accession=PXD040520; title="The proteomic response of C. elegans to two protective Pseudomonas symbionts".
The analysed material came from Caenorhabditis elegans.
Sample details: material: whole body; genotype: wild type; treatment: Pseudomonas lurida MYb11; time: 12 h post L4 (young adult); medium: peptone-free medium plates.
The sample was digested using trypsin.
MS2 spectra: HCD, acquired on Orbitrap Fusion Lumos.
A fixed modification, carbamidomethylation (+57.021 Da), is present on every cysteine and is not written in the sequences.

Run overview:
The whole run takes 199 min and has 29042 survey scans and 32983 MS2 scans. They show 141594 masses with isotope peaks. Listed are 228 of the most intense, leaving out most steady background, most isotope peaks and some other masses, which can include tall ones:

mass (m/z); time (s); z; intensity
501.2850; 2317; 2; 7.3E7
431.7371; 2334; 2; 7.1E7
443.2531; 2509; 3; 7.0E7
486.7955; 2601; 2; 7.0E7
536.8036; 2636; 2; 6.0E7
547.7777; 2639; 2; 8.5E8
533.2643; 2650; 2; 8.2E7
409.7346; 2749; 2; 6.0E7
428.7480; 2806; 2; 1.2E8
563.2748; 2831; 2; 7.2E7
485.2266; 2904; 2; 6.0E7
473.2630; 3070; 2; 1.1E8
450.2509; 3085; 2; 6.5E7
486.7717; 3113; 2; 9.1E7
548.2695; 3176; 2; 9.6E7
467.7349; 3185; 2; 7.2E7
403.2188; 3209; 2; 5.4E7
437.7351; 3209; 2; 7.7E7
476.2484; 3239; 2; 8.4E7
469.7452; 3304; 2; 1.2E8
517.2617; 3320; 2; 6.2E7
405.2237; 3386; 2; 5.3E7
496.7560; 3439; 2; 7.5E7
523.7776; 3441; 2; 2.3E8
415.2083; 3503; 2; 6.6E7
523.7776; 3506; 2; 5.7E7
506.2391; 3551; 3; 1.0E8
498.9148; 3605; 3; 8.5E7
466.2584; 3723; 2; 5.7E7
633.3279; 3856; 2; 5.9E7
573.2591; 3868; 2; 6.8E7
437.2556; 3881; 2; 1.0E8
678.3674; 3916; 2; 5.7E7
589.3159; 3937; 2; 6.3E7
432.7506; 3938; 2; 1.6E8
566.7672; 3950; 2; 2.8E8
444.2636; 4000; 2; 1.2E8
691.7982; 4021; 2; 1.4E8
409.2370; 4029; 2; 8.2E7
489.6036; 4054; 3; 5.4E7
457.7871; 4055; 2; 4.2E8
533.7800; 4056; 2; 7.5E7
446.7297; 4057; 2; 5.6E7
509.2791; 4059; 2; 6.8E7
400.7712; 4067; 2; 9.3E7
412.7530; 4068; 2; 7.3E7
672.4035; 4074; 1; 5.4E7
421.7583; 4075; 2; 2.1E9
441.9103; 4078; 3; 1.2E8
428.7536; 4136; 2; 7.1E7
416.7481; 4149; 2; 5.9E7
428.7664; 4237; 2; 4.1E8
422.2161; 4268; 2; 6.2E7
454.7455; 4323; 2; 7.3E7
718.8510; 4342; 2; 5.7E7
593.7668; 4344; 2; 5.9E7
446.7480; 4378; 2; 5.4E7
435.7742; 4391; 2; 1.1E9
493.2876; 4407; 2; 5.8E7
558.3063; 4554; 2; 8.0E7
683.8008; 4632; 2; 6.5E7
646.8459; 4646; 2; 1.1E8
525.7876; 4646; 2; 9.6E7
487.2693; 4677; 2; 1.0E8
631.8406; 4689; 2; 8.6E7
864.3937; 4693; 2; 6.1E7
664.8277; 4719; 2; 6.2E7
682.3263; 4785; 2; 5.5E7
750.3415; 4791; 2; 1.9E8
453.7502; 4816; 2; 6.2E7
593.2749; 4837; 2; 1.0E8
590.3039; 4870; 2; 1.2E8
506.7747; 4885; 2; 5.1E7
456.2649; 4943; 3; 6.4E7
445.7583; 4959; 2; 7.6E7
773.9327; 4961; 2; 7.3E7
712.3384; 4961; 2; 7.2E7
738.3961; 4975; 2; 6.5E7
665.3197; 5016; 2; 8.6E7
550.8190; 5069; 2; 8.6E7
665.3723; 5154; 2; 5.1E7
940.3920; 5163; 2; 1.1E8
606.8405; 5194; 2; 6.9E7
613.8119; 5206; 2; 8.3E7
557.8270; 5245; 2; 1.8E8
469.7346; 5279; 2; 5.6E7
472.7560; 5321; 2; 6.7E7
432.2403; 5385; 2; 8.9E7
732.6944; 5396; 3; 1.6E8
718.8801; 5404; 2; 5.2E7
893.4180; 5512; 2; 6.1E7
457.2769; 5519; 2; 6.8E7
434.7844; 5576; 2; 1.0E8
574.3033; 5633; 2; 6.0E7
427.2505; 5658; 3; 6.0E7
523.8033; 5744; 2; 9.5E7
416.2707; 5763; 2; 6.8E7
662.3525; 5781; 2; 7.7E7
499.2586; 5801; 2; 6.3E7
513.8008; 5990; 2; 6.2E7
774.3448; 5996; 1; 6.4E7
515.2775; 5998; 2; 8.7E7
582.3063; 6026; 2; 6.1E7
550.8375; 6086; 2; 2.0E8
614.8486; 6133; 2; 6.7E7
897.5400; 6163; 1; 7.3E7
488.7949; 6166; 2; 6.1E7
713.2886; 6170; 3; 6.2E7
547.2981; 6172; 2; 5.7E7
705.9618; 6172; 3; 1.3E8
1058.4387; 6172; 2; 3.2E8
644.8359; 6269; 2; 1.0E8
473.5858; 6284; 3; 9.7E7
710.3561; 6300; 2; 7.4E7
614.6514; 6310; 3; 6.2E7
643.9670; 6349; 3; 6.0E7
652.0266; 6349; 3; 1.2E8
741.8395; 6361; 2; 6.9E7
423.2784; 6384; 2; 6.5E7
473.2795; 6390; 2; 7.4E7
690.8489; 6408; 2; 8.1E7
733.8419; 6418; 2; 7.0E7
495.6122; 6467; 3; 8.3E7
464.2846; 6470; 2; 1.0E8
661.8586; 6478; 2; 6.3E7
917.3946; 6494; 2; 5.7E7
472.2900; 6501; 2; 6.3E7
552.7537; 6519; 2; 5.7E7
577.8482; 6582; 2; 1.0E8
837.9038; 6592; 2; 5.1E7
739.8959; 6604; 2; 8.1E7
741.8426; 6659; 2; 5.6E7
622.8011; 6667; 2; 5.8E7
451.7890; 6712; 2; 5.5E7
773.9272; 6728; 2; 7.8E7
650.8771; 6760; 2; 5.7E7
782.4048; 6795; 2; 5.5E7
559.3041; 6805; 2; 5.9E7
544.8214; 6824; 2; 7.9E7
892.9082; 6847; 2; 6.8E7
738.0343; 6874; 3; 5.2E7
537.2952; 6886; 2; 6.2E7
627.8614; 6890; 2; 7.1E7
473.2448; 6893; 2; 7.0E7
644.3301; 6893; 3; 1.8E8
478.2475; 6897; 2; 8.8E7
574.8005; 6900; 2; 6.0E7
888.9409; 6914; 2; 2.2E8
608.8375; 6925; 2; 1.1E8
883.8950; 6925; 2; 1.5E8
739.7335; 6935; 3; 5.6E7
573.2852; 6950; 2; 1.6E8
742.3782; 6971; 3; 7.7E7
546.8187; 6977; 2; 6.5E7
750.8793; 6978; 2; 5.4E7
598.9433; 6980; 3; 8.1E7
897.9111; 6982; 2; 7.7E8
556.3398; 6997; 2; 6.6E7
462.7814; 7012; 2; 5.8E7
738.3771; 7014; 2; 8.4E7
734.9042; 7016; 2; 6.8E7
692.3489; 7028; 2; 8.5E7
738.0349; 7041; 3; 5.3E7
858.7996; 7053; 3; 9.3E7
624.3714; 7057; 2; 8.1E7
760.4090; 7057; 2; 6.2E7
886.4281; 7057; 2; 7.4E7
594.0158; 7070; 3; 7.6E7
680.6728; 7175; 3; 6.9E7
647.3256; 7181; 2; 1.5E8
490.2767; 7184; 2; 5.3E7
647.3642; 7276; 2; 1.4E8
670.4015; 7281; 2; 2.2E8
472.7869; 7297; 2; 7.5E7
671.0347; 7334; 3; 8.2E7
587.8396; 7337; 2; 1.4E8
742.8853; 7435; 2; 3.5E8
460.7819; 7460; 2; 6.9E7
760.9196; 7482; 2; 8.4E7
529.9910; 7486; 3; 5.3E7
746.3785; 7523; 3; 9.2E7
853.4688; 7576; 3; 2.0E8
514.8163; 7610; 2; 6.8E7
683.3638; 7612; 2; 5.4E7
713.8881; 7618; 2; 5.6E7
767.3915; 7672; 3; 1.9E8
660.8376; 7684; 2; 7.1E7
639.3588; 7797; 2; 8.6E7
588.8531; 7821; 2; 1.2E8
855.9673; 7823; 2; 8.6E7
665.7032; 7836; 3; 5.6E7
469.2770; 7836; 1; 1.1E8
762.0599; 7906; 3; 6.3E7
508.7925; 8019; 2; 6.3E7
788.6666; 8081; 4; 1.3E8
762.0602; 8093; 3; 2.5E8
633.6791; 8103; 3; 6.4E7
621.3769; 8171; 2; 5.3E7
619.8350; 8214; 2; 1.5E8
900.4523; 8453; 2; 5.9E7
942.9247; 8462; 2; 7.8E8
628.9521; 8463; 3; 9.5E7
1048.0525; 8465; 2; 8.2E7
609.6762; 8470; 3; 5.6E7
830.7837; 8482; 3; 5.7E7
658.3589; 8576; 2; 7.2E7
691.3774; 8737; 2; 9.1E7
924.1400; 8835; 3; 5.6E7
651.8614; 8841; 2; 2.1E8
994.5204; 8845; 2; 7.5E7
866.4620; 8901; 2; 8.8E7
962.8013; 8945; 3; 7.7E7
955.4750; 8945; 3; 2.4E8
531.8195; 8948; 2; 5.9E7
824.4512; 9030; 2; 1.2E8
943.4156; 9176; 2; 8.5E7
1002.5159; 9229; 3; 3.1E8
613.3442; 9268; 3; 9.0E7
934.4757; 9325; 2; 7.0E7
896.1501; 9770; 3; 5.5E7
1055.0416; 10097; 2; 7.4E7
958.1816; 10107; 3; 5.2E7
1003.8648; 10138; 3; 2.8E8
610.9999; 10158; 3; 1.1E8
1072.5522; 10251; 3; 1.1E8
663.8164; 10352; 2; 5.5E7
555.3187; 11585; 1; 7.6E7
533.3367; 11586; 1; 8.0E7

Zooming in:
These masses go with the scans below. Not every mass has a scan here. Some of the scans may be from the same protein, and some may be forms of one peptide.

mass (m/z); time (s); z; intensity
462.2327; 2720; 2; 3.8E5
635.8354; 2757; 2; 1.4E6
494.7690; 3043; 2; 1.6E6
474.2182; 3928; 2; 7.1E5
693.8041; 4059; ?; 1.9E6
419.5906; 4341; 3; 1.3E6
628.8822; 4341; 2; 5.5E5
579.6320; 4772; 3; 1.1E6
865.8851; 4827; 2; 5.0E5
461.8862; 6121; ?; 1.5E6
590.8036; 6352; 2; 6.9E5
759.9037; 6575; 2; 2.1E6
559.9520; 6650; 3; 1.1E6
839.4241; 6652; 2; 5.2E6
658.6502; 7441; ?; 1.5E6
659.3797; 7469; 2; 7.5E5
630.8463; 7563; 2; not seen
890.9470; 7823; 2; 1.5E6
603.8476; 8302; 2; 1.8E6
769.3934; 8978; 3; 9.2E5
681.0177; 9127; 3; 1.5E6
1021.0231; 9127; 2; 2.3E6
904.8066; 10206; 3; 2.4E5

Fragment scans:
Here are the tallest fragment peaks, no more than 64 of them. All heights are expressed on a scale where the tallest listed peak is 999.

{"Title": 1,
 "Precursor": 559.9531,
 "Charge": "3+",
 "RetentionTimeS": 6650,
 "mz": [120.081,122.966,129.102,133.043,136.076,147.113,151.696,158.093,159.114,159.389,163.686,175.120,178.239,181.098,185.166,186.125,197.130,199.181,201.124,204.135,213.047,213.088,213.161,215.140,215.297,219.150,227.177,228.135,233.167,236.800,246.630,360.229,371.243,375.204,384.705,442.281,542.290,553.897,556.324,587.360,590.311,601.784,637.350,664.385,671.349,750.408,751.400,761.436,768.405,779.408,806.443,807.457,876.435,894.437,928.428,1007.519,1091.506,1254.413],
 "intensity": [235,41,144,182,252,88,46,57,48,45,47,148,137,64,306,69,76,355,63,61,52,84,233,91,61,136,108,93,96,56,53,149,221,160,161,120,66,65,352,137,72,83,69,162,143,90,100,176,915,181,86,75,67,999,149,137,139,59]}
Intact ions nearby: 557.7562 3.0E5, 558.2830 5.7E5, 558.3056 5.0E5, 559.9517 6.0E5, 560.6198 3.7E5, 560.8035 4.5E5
Best hit: VIFVQYCPDNAPVR - 99%
Fragment annotation: immonium F = 120.081, immonium C(cam) = 133.043, immonium Y = 136.076, y1-17 = 158.093, y1 = 175.120, a2 = 185.166, y3^2+ = 186.125, internal PV = 197.130, internal PD = 213.088, b2 = 213.161, internal VQ = 228.135, b3 = 360.229, y3 = 371.243, internal FVQ = 375.204, y7^2+ = 384.705, y4 = 442.281, y5 = 556.324, b5 = 587.360, y6 = 671.349, y7 = 768.405, y8 = 928.428, b8 = 1007.519, y9 = 1091.506

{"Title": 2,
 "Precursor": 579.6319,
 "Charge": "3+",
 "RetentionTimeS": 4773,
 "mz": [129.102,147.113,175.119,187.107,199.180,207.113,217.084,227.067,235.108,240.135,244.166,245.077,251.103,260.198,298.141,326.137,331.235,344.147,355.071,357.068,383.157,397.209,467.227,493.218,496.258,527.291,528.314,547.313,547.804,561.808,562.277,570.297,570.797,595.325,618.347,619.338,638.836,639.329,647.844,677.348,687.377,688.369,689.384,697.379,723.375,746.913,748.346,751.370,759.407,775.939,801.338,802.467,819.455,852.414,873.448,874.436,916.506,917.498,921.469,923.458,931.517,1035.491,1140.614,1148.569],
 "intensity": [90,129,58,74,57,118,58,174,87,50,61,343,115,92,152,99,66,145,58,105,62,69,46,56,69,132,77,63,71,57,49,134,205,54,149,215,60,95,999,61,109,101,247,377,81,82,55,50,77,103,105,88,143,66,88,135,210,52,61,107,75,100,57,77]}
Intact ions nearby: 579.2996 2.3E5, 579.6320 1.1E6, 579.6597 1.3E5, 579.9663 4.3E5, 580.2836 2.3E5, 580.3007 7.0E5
Best hit: EDVVGPSHNIAASEALK - 99%
Fragment annotation: y1-18 = 129.102, y1 = 147.113, a2 = 217.084, b2-18 = 227.067, b2 = 245.077, y2 = 260.198, b3-18 = 326.137, y3 = 331.235, b3 = 344.147, y10^2+ = 527.291, y5 = 547.313, y11-18^2+ = 561.808, y11^2+ = 570.797, y6 = 618.347, y12^2+ = 619.338, y13-18^2+ = 638.836, y13-17^2+ = 639.329, y13^2+ = 647.844, y14-18^2+ = 688.369, y7 = 689.384, y14^2+ = 697.379, y15^2+ = 746.913, y8 = 802.467, y9 = 916.506, y11 = 1140.614

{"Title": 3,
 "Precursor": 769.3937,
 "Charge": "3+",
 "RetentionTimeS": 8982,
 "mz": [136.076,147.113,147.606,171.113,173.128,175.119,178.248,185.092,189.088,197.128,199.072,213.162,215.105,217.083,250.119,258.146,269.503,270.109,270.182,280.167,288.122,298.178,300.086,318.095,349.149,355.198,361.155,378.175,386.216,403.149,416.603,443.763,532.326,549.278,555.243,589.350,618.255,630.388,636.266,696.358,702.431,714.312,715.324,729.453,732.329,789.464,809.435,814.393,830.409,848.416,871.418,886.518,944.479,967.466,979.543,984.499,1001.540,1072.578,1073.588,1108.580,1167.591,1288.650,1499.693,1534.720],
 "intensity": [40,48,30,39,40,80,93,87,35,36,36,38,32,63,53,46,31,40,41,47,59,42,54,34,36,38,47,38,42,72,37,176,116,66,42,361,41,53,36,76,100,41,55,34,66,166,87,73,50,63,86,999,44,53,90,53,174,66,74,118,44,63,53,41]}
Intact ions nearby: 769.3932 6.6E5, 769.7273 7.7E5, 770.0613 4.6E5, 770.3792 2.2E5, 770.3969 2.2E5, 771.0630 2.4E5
Best hit: GANYTEIVGIDTADPSLGPIFR - 99%
Fragment annotation: immonium Y = 136.076, internal GI = 171.113, y1 = 175.119, internal PS = 185.092, internal DT-28 = 189.088, internal DT-18 = 199.072, internal IV = 213.162, internal DT = 217.083, internal SLG = 258.146, internal DTA-18 = 270.109, internal IVG = 270.182, internal PSL-18 = 280.167, internal DTA = 288.122, internal PSL = 298.178, internal ANY = 349.149, internal PSLG = 355.198, internal DTAD = 403.149, y8^2+ = 443.763, y4 = 532.326, y5 = 589.350, b6-18 = 618.255, b6 = 636.266, y6 = 702.431, b7-17 = 732.329, y7 = 789.464, b8-18 = 830.409, b8 = 848.416, y8 = 886.518, y9 = 1001.540, y10 = 1072.578, y10 M+1 = 1073.588, y12 = 1288.650, b15-18 = 1499.693

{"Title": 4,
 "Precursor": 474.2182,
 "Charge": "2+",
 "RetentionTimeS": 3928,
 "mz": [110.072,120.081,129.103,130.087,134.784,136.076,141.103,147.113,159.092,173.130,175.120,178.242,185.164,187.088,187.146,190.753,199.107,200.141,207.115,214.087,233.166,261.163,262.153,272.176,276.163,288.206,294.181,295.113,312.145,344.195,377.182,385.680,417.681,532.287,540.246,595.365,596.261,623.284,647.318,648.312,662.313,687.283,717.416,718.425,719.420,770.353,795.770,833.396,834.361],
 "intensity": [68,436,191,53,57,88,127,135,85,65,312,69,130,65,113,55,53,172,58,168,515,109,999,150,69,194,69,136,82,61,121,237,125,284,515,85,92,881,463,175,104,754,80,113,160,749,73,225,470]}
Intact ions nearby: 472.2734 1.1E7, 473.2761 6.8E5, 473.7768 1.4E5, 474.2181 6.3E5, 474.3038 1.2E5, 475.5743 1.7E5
Best hit: IFM[+15.9949]YDSR - 99%
Fragment annotation: immonium F = 120.081, immonium Y = 136.076, y1 = 175.120, a2 = 233.166, b2 = 261.163, y2 = 262.153, internal FM[+15.9949] = 295.113, y3 = 377.182, y6-64^2+ = 385.680, y6^2+ = 417.681, y4 = 540.246, y5-64 = 623.284, y5 = 687.283, y6-64 = 770.353, y6 = 834.361

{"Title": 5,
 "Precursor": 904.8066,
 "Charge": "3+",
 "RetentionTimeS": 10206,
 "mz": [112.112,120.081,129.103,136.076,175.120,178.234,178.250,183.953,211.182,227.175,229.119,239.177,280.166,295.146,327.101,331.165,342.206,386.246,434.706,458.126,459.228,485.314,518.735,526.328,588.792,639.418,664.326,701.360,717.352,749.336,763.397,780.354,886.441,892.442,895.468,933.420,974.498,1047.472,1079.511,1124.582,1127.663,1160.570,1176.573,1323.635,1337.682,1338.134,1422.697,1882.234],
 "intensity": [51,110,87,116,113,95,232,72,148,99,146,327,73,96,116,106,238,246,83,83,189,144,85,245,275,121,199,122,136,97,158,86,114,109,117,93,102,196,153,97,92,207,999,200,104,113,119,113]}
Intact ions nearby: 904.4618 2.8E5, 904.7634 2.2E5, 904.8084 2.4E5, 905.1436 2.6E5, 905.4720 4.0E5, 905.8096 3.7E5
Best hit: DILIAILDTGVDPSLPGMQVTTTGER - 90%
Fragment annotation: y1 = 175.120, b2 = 229.119, b3 = 342.206, b5 = 526.328, y11^2+ = 588.792, b6 = 639.418, y6 = 664.326, y7 = 763.397, y10 = 1079.511, y11 = 1176.573

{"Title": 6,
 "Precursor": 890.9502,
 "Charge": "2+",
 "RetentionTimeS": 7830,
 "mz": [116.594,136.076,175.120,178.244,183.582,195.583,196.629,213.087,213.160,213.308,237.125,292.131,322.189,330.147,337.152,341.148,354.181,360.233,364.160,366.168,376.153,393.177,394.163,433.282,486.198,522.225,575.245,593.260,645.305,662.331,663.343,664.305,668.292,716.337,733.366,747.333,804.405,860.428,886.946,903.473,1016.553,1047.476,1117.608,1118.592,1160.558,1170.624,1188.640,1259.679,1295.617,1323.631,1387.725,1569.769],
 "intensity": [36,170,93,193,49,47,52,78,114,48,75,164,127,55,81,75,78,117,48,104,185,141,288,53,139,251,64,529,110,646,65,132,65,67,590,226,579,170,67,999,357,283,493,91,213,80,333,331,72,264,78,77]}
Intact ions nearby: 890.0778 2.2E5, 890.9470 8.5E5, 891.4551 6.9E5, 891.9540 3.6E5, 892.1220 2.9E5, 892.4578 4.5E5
Best hit: [+42.0106]-STYQAATIVAAPNEFR - 99%
Fragment annotation: immonium Y = 136.076, y1 = 175.120, b2-18 = 213.087, internal YQ = 292.131, y2 = 322.189, internal PNE = 341.148, internal AAPN = 354.181, a3 = 366.168, b3-18 = 376.153, internal TYQ = 393.177, b3 = 394.163, b4 = 522.225, b5-18 = 575.245, b5 = 593.260, y5-17 = 645.305, y5 = 662.331, b6 = 664.305, y6-17 = 716.337, y6 = 733.366, b7-18 = 747.333, y7 = 804.405, b8-18 = 860.428, y8 = 903.473, y9 = 1016.553, y10 = 1117.608, y11-18 = 1170.624, y11 = 1188.640, y12 = 1259.679
Further peaks fit a co-eluting peptide: VLFVYINTDVEENAR/2 at m/z 891.45, with b2 = 213.160, b3 = 360.233, y9 = 1047.476, y10 = 1160.558, y11 = 1323.631, y13 = 1569.769

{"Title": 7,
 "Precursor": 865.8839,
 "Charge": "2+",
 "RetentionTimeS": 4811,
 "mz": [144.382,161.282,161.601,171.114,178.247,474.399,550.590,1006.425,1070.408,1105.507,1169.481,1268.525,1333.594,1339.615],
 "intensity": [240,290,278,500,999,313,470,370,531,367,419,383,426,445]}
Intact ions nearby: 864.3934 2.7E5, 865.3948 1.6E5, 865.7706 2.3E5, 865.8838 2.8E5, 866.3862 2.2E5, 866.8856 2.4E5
Best hit: VAVEYVDQSGEEM[+15.9949]MK - 30%; else VAVEYVDQSGEEMM[+15.9949]K - 30%
The peaks do not settle the modification site.
Fragment annotation (top candidate): b2 = 171.114, y9 = 1070.408, y10 = 1169.481

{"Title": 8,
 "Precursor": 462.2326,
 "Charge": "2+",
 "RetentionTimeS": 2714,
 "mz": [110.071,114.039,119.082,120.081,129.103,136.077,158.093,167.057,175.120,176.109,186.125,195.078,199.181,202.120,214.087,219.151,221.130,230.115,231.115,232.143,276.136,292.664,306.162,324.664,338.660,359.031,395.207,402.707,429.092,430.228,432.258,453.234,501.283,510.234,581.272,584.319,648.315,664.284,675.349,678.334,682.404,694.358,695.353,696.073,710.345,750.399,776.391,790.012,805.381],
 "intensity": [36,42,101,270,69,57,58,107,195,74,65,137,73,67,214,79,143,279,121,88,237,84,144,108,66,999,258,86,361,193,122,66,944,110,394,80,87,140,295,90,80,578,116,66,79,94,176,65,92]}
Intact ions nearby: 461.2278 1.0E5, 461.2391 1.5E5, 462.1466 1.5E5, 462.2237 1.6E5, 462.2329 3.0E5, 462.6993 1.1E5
Best hit: TQLADGYR - 99%
Fragment annotation: immonium Y = 136.077, y1-17 = 158.093, y1 = 175.120, a2 = 202.120, b2 = 230.115, y3 = 395.207, y7-18^2+ = 402.707, parent-18^2+ = 453.234, y4 = 510.234, y5 = 581.272, y6 = 694.358

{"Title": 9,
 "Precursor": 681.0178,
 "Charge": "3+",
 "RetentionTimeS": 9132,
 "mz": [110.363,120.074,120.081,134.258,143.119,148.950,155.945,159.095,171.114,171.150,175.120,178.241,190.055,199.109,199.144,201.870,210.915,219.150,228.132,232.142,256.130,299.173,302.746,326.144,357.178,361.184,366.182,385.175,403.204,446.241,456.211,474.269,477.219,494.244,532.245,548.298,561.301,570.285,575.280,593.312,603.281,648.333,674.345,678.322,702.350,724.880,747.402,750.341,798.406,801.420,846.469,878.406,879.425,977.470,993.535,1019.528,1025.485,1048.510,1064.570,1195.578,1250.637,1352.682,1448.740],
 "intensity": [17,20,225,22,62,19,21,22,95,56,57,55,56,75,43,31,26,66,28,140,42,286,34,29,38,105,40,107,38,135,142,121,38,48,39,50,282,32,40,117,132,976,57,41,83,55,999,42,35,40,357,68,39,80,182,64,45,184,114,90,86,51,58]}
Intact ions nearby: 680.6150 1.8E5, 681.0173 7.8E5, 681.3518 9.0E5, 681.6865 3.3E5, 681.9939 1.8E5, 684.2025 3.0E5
Best hit: AVQFFPTGEAFVVSSIEGR - 99%
Fragment annotation: immonium F = 120.081, a2 = 143.119, b2 = 171.114, internal VV-28 = 171.150, y1 = 175.120, internal PT = 199.109, internal VV = 199.144, y2 = 232.142, internal PTG = 256.130, b3 = 299.173, y3 = 361.184, internal PTGE = 385.175, b4 = 446.241, internal PTGEA = 456.211, y4 = 474.269, y5 = 561.301, b5 = 593.312, internal PTGEAF = 603.281, y6 = 648.333, y14^2+ = 724.880, y7 = 747.402, y15^2+ = 798.406, y8 = 846.469, b9 = 977.470, y9 = 993.535, b10 = 1048.510, y10 = 1064.570, b11 = 1195.578, y12 = 1250.637, y14 = 1448.740

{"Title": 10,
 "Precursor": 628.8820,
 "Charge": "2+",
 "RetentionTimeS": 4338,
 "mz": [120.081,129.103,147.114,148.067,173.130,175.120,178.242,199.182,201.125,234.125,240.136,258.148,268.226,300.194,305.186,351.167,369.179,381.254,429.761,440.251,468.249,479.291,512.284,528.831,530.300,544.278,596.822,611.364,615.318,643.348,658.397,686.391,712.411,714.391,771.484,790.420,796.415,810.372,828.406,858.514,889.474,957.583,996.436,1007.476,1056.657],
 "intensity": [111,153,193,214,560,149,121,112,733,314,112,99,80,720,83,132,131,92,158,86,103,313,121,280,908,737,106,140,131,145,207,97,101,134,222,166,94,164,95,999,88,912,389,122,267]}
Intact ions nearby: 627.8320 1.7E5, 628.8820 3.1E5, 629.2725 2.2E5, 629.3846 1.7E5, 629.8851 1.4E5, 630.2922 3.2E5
Best hit: SLVVSLKPQSAK - 99%
Fragment annotation: y1-18 = 129.103, y1 = 147.114, a2 = 173.130, b2 = 201.125, b3 = 300.194, y3 = 305.186, b4-18 = 381.254, y8^2+ = 429.761, y9^2+ = 479.291, y5-18 = 512.284, y10^2+ = 528.831, y5 = 530.300, y6 = 658.397, y7 = 771.484, y8 = 858.514, y9 = 957.583, y10 = 1056.657

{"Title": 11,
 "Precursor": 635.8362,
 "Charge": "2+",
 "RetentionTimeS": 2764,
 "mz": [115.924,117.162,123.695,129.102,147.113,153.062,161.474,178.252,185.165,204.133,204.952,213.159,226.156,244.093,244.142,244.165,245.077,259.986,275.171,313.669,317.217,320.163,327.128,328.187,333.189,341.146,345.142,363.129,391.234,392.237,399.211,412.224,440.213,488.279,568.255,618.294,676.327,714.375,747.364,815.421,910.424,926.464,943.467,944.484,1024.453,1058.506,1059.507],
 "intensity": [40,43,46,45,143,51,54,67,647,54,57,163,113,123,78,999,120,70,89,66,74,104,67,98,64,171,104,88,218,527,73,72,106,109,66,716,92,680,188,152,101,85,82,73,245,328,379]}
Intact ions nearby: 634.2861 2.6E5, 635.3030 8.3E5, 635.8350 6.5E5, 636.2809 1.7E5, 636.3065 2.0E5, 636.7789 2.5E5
Best hit: LVDQTPENVQK - 99%
Fragment annotation: y1-18 = 129.102, y1 = 147.113, a2 = 185.165, b2 = 213.159, y2 = 275.171, b3 = 328.187, internal PEN = 341.146, y7-18^2+ = 399.211, internal PENV = 440.213, y4 = 488.279, y6 = 714.375, y7 = 815.421, y8-17 = 926.464, y8 = 943.467, y9 = 1058.506, y9 M+1 = 1059.507

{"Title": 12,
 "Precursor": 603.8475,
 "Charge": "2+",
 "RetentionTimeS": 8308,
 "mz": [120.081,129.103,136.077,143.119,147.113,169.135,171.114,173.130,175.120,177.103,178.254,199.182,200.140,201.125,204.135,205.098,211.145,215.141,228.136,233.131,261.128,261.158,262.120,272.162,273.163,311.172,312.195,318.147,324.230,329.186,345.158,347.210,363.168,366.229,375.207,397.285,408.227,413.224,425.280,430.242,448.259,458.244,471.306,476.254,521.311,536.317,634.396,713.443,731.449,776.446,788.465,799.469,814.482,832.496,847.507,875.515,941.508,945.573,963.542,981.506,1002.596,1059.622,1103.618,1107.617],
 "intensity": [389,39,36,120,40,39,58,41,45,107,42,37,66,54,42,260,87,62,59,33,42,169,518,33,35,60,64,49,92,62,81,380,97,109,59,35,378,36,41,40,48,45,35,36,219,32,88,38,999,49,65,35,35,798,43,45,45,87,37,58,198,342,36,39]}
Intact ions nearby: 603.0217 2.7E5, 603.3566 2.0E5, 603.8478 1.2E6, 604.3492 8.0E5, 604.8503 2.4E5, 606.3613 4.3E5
Best hit: FGGITPLIFGGK - 99%
Fragment annotation: immonium F = 120.081, y1-18 = 129.103, internal GI-28 = 143.119, y1 = 147.113, internal GI = 171.114, a2 = 177.103, y2 = 204.135, b2 = 205.098, internal PL = 211.145, internal IT = 215.141, internal GGI = 228.136, y3 = 261.158, b3 = 262.120, internal GIT = 272.162, internal ITP = 312.195, internal PLI = 324.230, internal GGIT = 329.186, a4 = 347.210, y7^2+ = 366.229, b4 = 375.207, y4 = 408.227, internal ITPL = 425.280, a5 = 448.259, b5-18 = 458.244, b5 = 476.254, y5 = 521.311, y6 = 634.396, y7 = 731.449, b8 = 799.469, y8-18 = 814.482, y8 = 832.496, y9 = 945.573, y10 = 1002.596, y11 = 1059.622

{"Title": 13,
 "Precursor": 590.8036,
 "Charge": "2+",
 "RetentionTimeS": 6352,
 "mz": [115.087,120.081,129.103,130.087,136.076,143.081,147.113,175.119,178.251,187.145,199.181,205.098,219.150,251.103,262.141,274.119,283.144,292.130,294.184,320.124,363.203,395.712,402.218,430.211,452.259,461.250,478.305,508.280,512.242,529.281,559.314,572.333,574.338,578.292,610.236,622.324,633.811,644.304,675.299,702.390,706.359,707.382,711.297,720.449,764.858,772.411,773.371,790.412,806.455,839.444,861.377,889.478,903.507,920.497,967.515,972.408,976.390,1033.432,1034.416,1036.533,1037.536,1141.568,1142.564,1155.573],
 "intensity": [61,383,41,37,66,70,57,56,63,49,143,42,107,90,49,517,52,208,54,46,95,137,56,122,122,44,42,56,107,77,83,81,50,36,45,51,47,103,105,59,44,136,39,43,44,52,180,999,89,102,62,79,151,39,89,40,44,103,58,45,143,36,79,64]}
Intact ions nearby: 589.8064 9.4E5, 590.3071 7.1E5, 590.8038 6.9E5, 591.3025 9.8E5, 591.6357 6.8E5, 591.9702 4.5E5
Best hit: GSFVPANFVDK - 99%
Fragment annotation: immonium F = 120.081, y1-18 = 129.103, y1-17 = 130.087, y1 = 147.113, y2 = 262.141, b3-18 = 274.119, internal PAN = 283.144, b3 = 292.130, y7^2+ = 395.712, internal PANF = 430.211, y4 = 508.280, internal PANFV = 529.281, y5 = 622.324, internal PANFVD = 644.304, y7-18 = 772.411, y7 = 790.412, y8 = 889.478, y9 = 1036.533
Further peaks fit a co-eluting peptide: LIDFQGMQHQIGQTR/3 at m/z 591.30, with y1 = 175.119, y4 = 461.250, y6 = 702.390, y8 = 967.515, y10 = 1155.573

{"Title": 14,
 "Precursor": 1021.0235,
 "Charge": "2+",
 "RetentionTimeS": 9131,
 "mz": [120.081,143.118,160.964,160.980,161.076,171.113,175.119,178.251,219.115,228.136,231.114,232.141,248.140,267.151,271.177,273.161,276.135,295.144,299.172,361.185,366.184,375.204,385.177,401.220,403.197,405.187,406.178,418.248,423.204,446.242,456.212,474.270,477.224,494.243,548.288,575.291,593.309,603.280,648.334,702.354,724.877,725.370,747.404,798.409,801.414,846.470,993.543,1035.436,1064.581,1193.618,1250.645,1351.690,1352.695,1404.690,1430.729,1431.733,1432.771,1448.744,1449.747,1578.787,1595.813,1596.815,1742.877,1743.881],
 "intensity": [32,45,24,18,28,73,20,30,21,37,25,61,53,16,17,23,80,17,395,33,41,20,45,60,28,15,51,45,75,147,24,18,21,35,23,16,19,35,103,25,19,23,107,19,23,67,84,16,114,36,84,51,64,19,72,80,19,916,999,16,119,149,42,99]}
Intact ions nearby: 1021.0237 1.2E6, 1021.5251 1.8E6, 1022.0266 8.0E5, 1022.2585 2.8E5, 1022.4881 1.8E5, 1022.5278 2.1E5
Same neutral mass as scan 9, in a different charge state and at about the same time. The peaks in common include scan 9's y7, y8, y9, y10, y12, y14, y14^2+ and y15^2+.
Best hit: AVQFFPTGEAFVVSSIEGR - 99%
Fragment annotation: immonium F = 120.081, a2 = 143.118, b2 = 171.113, y1 = 175.119, internal AF = 219.115, internal VQ = 228.136, y2 = 232.141, internal QF-28 = 248.140, internal FF-28 = 267.151, a3 = 271.177, internal QF = 276.135, internal FF = 295.144, b3 = 299.172, y3 = 361.185, internal VQF = 375.204, internal FPTG = 403.197, a4 = 418.248, internal QFF = 423.204, b4 = 446.242, internal PTGEA = 456.212, y4 = 474.270, b5 = 593.309, internal PTGEAF = 603.280, y6 = 648.334, y14^2+ = 724.877, y7 = 747.404, y15^2+ = 798.409, y8 = 846.470, y9 = 993.543, y10 = 1064.581, y11 = 1193.618, y12 = 1250.645, y13 = 1351.690, y13 M+1 = 1352.695, y14-18 = 1430.729, y14-17 = 1431.733, y14 = 1448.744, y14 M+1 = 1449.747, y15-17 = 1578.787, y15 = 1595.813, y15 M+1 = 1596.815, y16 = 1742.877

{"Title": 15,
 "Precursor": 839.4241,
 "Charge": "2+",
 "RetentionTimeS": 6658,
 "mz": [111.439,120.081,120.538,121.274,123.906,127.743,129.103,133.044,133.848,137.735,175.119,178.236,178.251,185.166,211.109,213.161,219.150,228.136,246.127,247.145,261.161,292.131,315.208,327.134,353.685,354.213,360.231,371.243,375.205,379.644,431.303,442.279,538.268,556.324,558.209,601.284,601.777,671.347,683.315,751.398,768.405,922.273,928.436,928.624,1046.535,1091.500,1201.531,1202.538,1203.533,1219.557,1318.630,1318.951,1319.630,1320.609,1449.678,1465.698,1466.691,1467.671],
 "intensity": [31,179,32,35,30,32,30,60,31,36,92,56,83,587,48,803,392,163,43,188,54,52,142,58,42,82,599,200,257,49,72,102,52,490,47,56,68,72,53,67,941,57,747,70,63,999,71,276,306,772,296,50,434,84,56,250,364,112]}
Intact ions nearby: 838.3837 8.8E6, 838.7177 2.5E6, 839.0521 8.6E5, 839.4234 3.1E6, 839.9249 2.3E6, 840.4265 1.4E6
The same neutral mass as scan 1, at another charge and at about the same time. Shared peaks include scan 1's y1, y3, y4, y5, y6, y7, y8 and y9.
Best hit: VIFVQYCPDNAPVR - 99%
Fragment annotation: immonium F = 120.081, immonium C(cam) = 133.044, y1 = 175.119, a2 = 185.166, b2 = 213.161, internal FV-28 = 219.150, internal VQ = 228.136, internal FV = 247.145, internal IF = 261.161, internal QY = 292.131, internal PDN = 327.134, y3-17 = 354.213, b3 = 360.231, y3 = 371.243, internal FVQ = 375.205, y4 = 442.279, internal FVQY = 538.268, y5 = 556.324, y10-18^2+ = 601.284, y6 = 671.347, y7 = 768.405, y8 = 928.436, y9 = 1091.500, y10-17 = 1202.538, y10-17 M+1 = 1203.533, y10 = 1219.557, y11 = 1318.630, y11 M+1 = 1319.630, y12 = 1465.698, y12 M+1 = 1466.691

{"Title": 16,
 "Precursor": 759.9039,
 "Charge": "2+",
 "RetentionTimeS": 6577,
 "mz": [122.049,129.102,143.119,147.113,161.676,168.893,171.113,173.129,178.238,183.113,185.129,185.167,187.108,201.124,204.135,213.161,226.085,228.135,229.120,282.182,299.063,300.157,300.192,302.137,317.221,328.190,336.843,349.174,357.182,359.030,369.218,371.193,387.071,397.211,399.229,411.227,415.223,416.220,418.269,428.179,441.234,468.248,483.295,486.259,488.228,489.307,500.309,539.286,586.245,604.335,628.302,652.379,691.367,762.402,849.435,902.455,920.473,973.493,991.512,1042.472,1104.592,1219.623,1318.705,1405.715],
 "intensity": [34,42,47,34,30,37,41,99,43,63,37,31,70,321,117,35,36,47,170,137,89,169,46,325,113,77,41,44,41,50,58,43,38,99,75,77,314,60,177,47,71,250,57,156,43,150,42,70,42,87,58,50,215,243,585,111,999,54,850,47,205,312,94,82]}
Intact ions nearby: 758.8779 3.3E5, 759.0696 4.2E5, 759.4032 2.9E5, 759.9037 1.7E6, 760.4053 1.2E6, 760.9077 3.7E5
Best hit: ISVDLAASASDATLGK - 99%
Fragment annotation: y1-18 = 129.102, internal LG-28 = 143.119, y1 = 147.113, internal LG = 171.113, a2 = 173.129, b2-18 = 183.113, internal LA = 185.129, y2-17 = 187.108, b2 = 201.124, y2 = 204.135, internal DL = 229.120, b3-18 = 282.182, internal DLA = 300.157, b3 = 300.192, internal SVD = 302.137, y3 = 317.221, internal VDL = 328.190, internal DLAA = 371.193, b4-18 = 397.211, b4 = 415.223, y9-18^2+ = 416.220, y4 = 418.269, y5 = 489.307, y6 = 604.335, b7-18 = 652.379, y7 = 691.367, y8 = 762.402, y9 = 849.435, y10-18 = 902.455, y10 = 920.473, y11-18 = 973.493, y11 = 991.512, y12 = 1104.592, y13 = 1219.623, y14 = 1318.705, y15 = 1405.715

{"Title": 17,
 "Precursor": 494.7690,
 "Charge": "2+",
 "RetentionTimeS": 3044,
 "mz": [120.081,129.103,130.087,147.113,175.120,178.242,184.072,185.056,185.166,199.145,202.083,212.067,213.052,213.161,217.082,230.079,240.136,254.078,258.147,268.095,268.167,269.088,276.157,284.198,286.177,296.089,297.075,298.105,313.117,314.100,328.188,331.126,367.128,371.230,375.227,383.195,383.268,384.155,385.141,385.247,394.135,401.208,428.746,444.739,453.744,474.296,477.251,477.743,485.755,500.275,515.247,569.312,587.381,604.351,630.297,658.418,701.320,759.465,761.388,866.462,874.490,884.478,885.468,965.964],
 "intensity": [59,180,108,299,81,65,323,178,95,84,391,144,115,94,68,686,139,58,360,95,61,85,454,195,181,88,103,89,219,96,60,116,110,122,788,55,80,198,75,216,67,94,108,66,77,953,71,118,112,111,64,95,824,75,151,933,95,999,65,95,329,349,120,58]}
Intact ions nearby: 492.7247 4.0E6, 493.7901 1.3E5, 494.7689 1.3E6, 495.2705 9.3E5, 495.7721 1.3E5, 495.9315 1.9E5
Best hit: NDTAIVVEK - 99%
Fragment annotation: y1-18 = 129.103, y1-17 = 130.087, y1 = 147.113, internal IV-28 = 185.166, internal VV = 199.145, a2 = 202.083, b2-18 = 212.067, b2-17 = 213.052, internal IV = 213.161, internal DT = 217.082, b2 = 230.079, y2-18 = 258.147, internal TAI-18 = 268.167, y2 = 276.157, internal AIV = 284.198, internal TAI = 286.177, b3-18 = 313.117, b3-17 = 314.100, internal VVE = 328.188, b3 = 331.126, y7-18^2+ = 371.230, y3 = 375.227, internal AIVV = 383.268, b4-18 = 384.155, b4-17 = 385.141, internal TAIV = 385.247, internal DTAI = 401.208, y8-18^2+ = 428.746, y4 = 474.296, b5 = 515.247, y5 = 587.381, y6 = 658.418, y7 = 759.465, y8 = 874.490

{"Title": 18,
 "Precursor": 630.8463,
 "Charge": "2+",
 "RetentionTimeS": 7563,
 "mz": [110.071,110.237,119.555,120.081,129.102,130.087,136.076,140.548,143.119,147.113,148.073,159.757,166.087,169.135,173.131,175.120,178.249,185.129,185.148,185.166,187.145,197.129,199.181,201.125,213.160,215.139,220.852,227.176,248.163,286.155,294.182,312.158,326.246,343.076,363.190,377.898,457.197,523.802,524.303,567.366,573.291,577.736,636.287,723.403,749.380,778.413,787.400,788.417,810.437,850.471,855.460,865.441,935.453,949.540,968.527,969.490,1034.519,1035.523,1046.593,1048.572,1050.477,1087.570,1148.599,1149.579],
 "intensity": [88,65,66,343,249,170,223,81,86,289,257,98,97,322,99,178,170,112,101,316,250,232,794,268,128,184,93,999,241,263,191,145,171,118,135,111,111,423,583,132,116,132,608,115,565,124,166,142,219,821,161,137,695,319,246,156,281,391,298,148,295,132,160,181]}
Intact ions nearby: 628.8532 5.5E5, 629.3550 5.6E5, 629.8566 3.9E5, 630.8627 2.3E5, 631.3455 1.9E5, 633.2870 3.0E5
Best hit: LLVWLSADDTK - 99%
Fragment annotation: y1-18 = 129.102, y1-17 = 130.087, y1 = 147.113, a2 = 199.181, b2 = 227.176, y2 = 248.163, b3 = 326.246, y3 = 363.190, y6 = 636.287, y7 = 749.380, y8 = 935.453, y9 = 1034.519

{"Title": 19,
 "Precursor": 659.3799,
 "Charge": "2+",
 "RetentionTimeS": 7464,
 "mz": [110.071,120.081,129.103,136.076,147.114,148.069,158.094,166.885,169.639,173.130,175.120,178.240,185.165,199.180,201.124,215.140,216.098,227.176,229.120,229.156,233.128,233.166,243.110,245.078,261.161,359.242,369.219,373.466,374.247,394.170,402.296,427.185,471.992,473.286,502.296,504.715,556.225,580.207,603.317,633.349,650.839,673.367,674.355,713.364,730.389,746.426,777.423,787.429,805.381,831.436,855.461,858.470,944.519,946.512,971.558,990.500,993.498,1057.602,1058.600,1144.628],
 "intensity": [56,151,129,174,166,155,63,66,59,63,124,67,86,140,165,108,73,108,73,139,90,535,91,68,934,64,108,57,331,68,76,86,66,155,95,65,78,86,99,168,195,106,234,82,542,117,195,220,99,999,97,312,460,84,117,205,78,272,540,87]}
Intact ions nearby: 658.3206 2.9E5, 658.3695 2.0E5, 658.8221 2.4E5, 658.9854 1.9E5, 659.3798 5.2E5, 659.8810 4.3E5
Best hit: LFLITGAEANIR - 99%
Fragment annotation: immonium F = 120.081, y1-17 = 158.094, y1 = 175.120, internal LI-28 = 199.180, internal IT = 215.140, internal LI = 227.176, a2 = 233.166, b2 = 261.161, b3 = 374.247, y4 = 473.286, y6 = 673.367, y7-17 = 713.364, y7 = 730.389, y8 = 831.436, y9 = 944.519, y10 = 1057.602

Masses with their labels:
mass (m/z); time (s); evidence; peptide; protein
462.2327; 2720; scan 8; TQLADGYR; exos-7
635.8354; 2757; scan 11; LVDQTPENVQK; tpp-2
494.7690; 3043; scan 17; NDTAIVVEK; unc-60
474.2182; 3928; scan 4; IFM[+15.9949]YDSR; bub-3
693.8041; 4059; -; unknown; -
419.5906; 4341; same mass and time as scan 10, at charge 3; SLVVSLKPQSAK; tpp-2
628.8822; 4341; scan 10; SLVVSLKPQSAK; tpp-2
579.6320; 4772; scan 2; EDVVGPSHNIAASEALK; tpp-2
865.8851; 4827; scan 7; VAVEYVDQSGEEM[+15.9949]MK (only a guess); bub-3, if the peptide is right
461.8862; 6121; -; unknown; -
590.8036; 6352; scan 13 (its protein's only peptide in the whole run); GSFVPANFVDK; inx-5 (rests on one peptide)
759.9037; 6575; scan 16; ISVDLAASASDATLGK; tpp-2
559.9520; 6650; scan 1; VIFVQYCPDNAPVR; unc-60
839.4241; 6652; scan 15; VIFVQYCPDNAPVR; unc-60
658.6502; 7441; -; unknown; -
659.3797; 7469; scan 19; LFLITGAEANIR; exos-7
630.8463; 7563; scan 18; LLVWLSADDTK; tpp-2
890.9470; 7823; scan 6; [+42.0106]-STYQAATIVAAPNEFR; bub-3
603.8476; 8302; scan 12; FGGITPLIFGGK; tpp-2
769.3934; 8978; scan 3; GANYTEIVGIDTADPSLGPIFR; tpp-2
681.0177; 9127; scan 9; AVQFFPTGEAFVVSSIEGR; bub-3
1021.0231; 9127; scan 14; AVQFFPTGEAFVVSSIEGR; bub-3
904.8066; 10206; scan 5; DILIAILDTGVDPSLPGMQVTTTGER; tpp-2

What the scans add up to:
- Scans 1, 15 and 17: 2 peptides of Actin-depolymerizing factor 2, isoform c (unc-60, Q07749). These scans cover residues 34-42 and 92-105 of its 152 residues.
- Scans 2, 3, 5, 10, 11, 12, 16 and 18: 8 peptides of Tripeptidyl-peptidase 2 (tpp-2, Q09541). These scans cover residues 86-111, 184-200, 666-687, 847-858, 974-989, 1129-1139, 1233-1244 and 1290-1300 of its 1374 residues.
- Scans 4, 6, 9 and 14: 3 peptides of Mitotic checkpoint protein bub-3 (bub-3, Q9XWH0). These scans cover residues 2-17, 174-180 and 199-217 of its 343 residues. Scan 7 may belong here too.
- Scans 8 and 19: 2 peptides of Ribosomal RNA-processing protein 42 (exos-7, G5EDS8). These scans cover residues 11-22 and 128-135 of its 312 residues.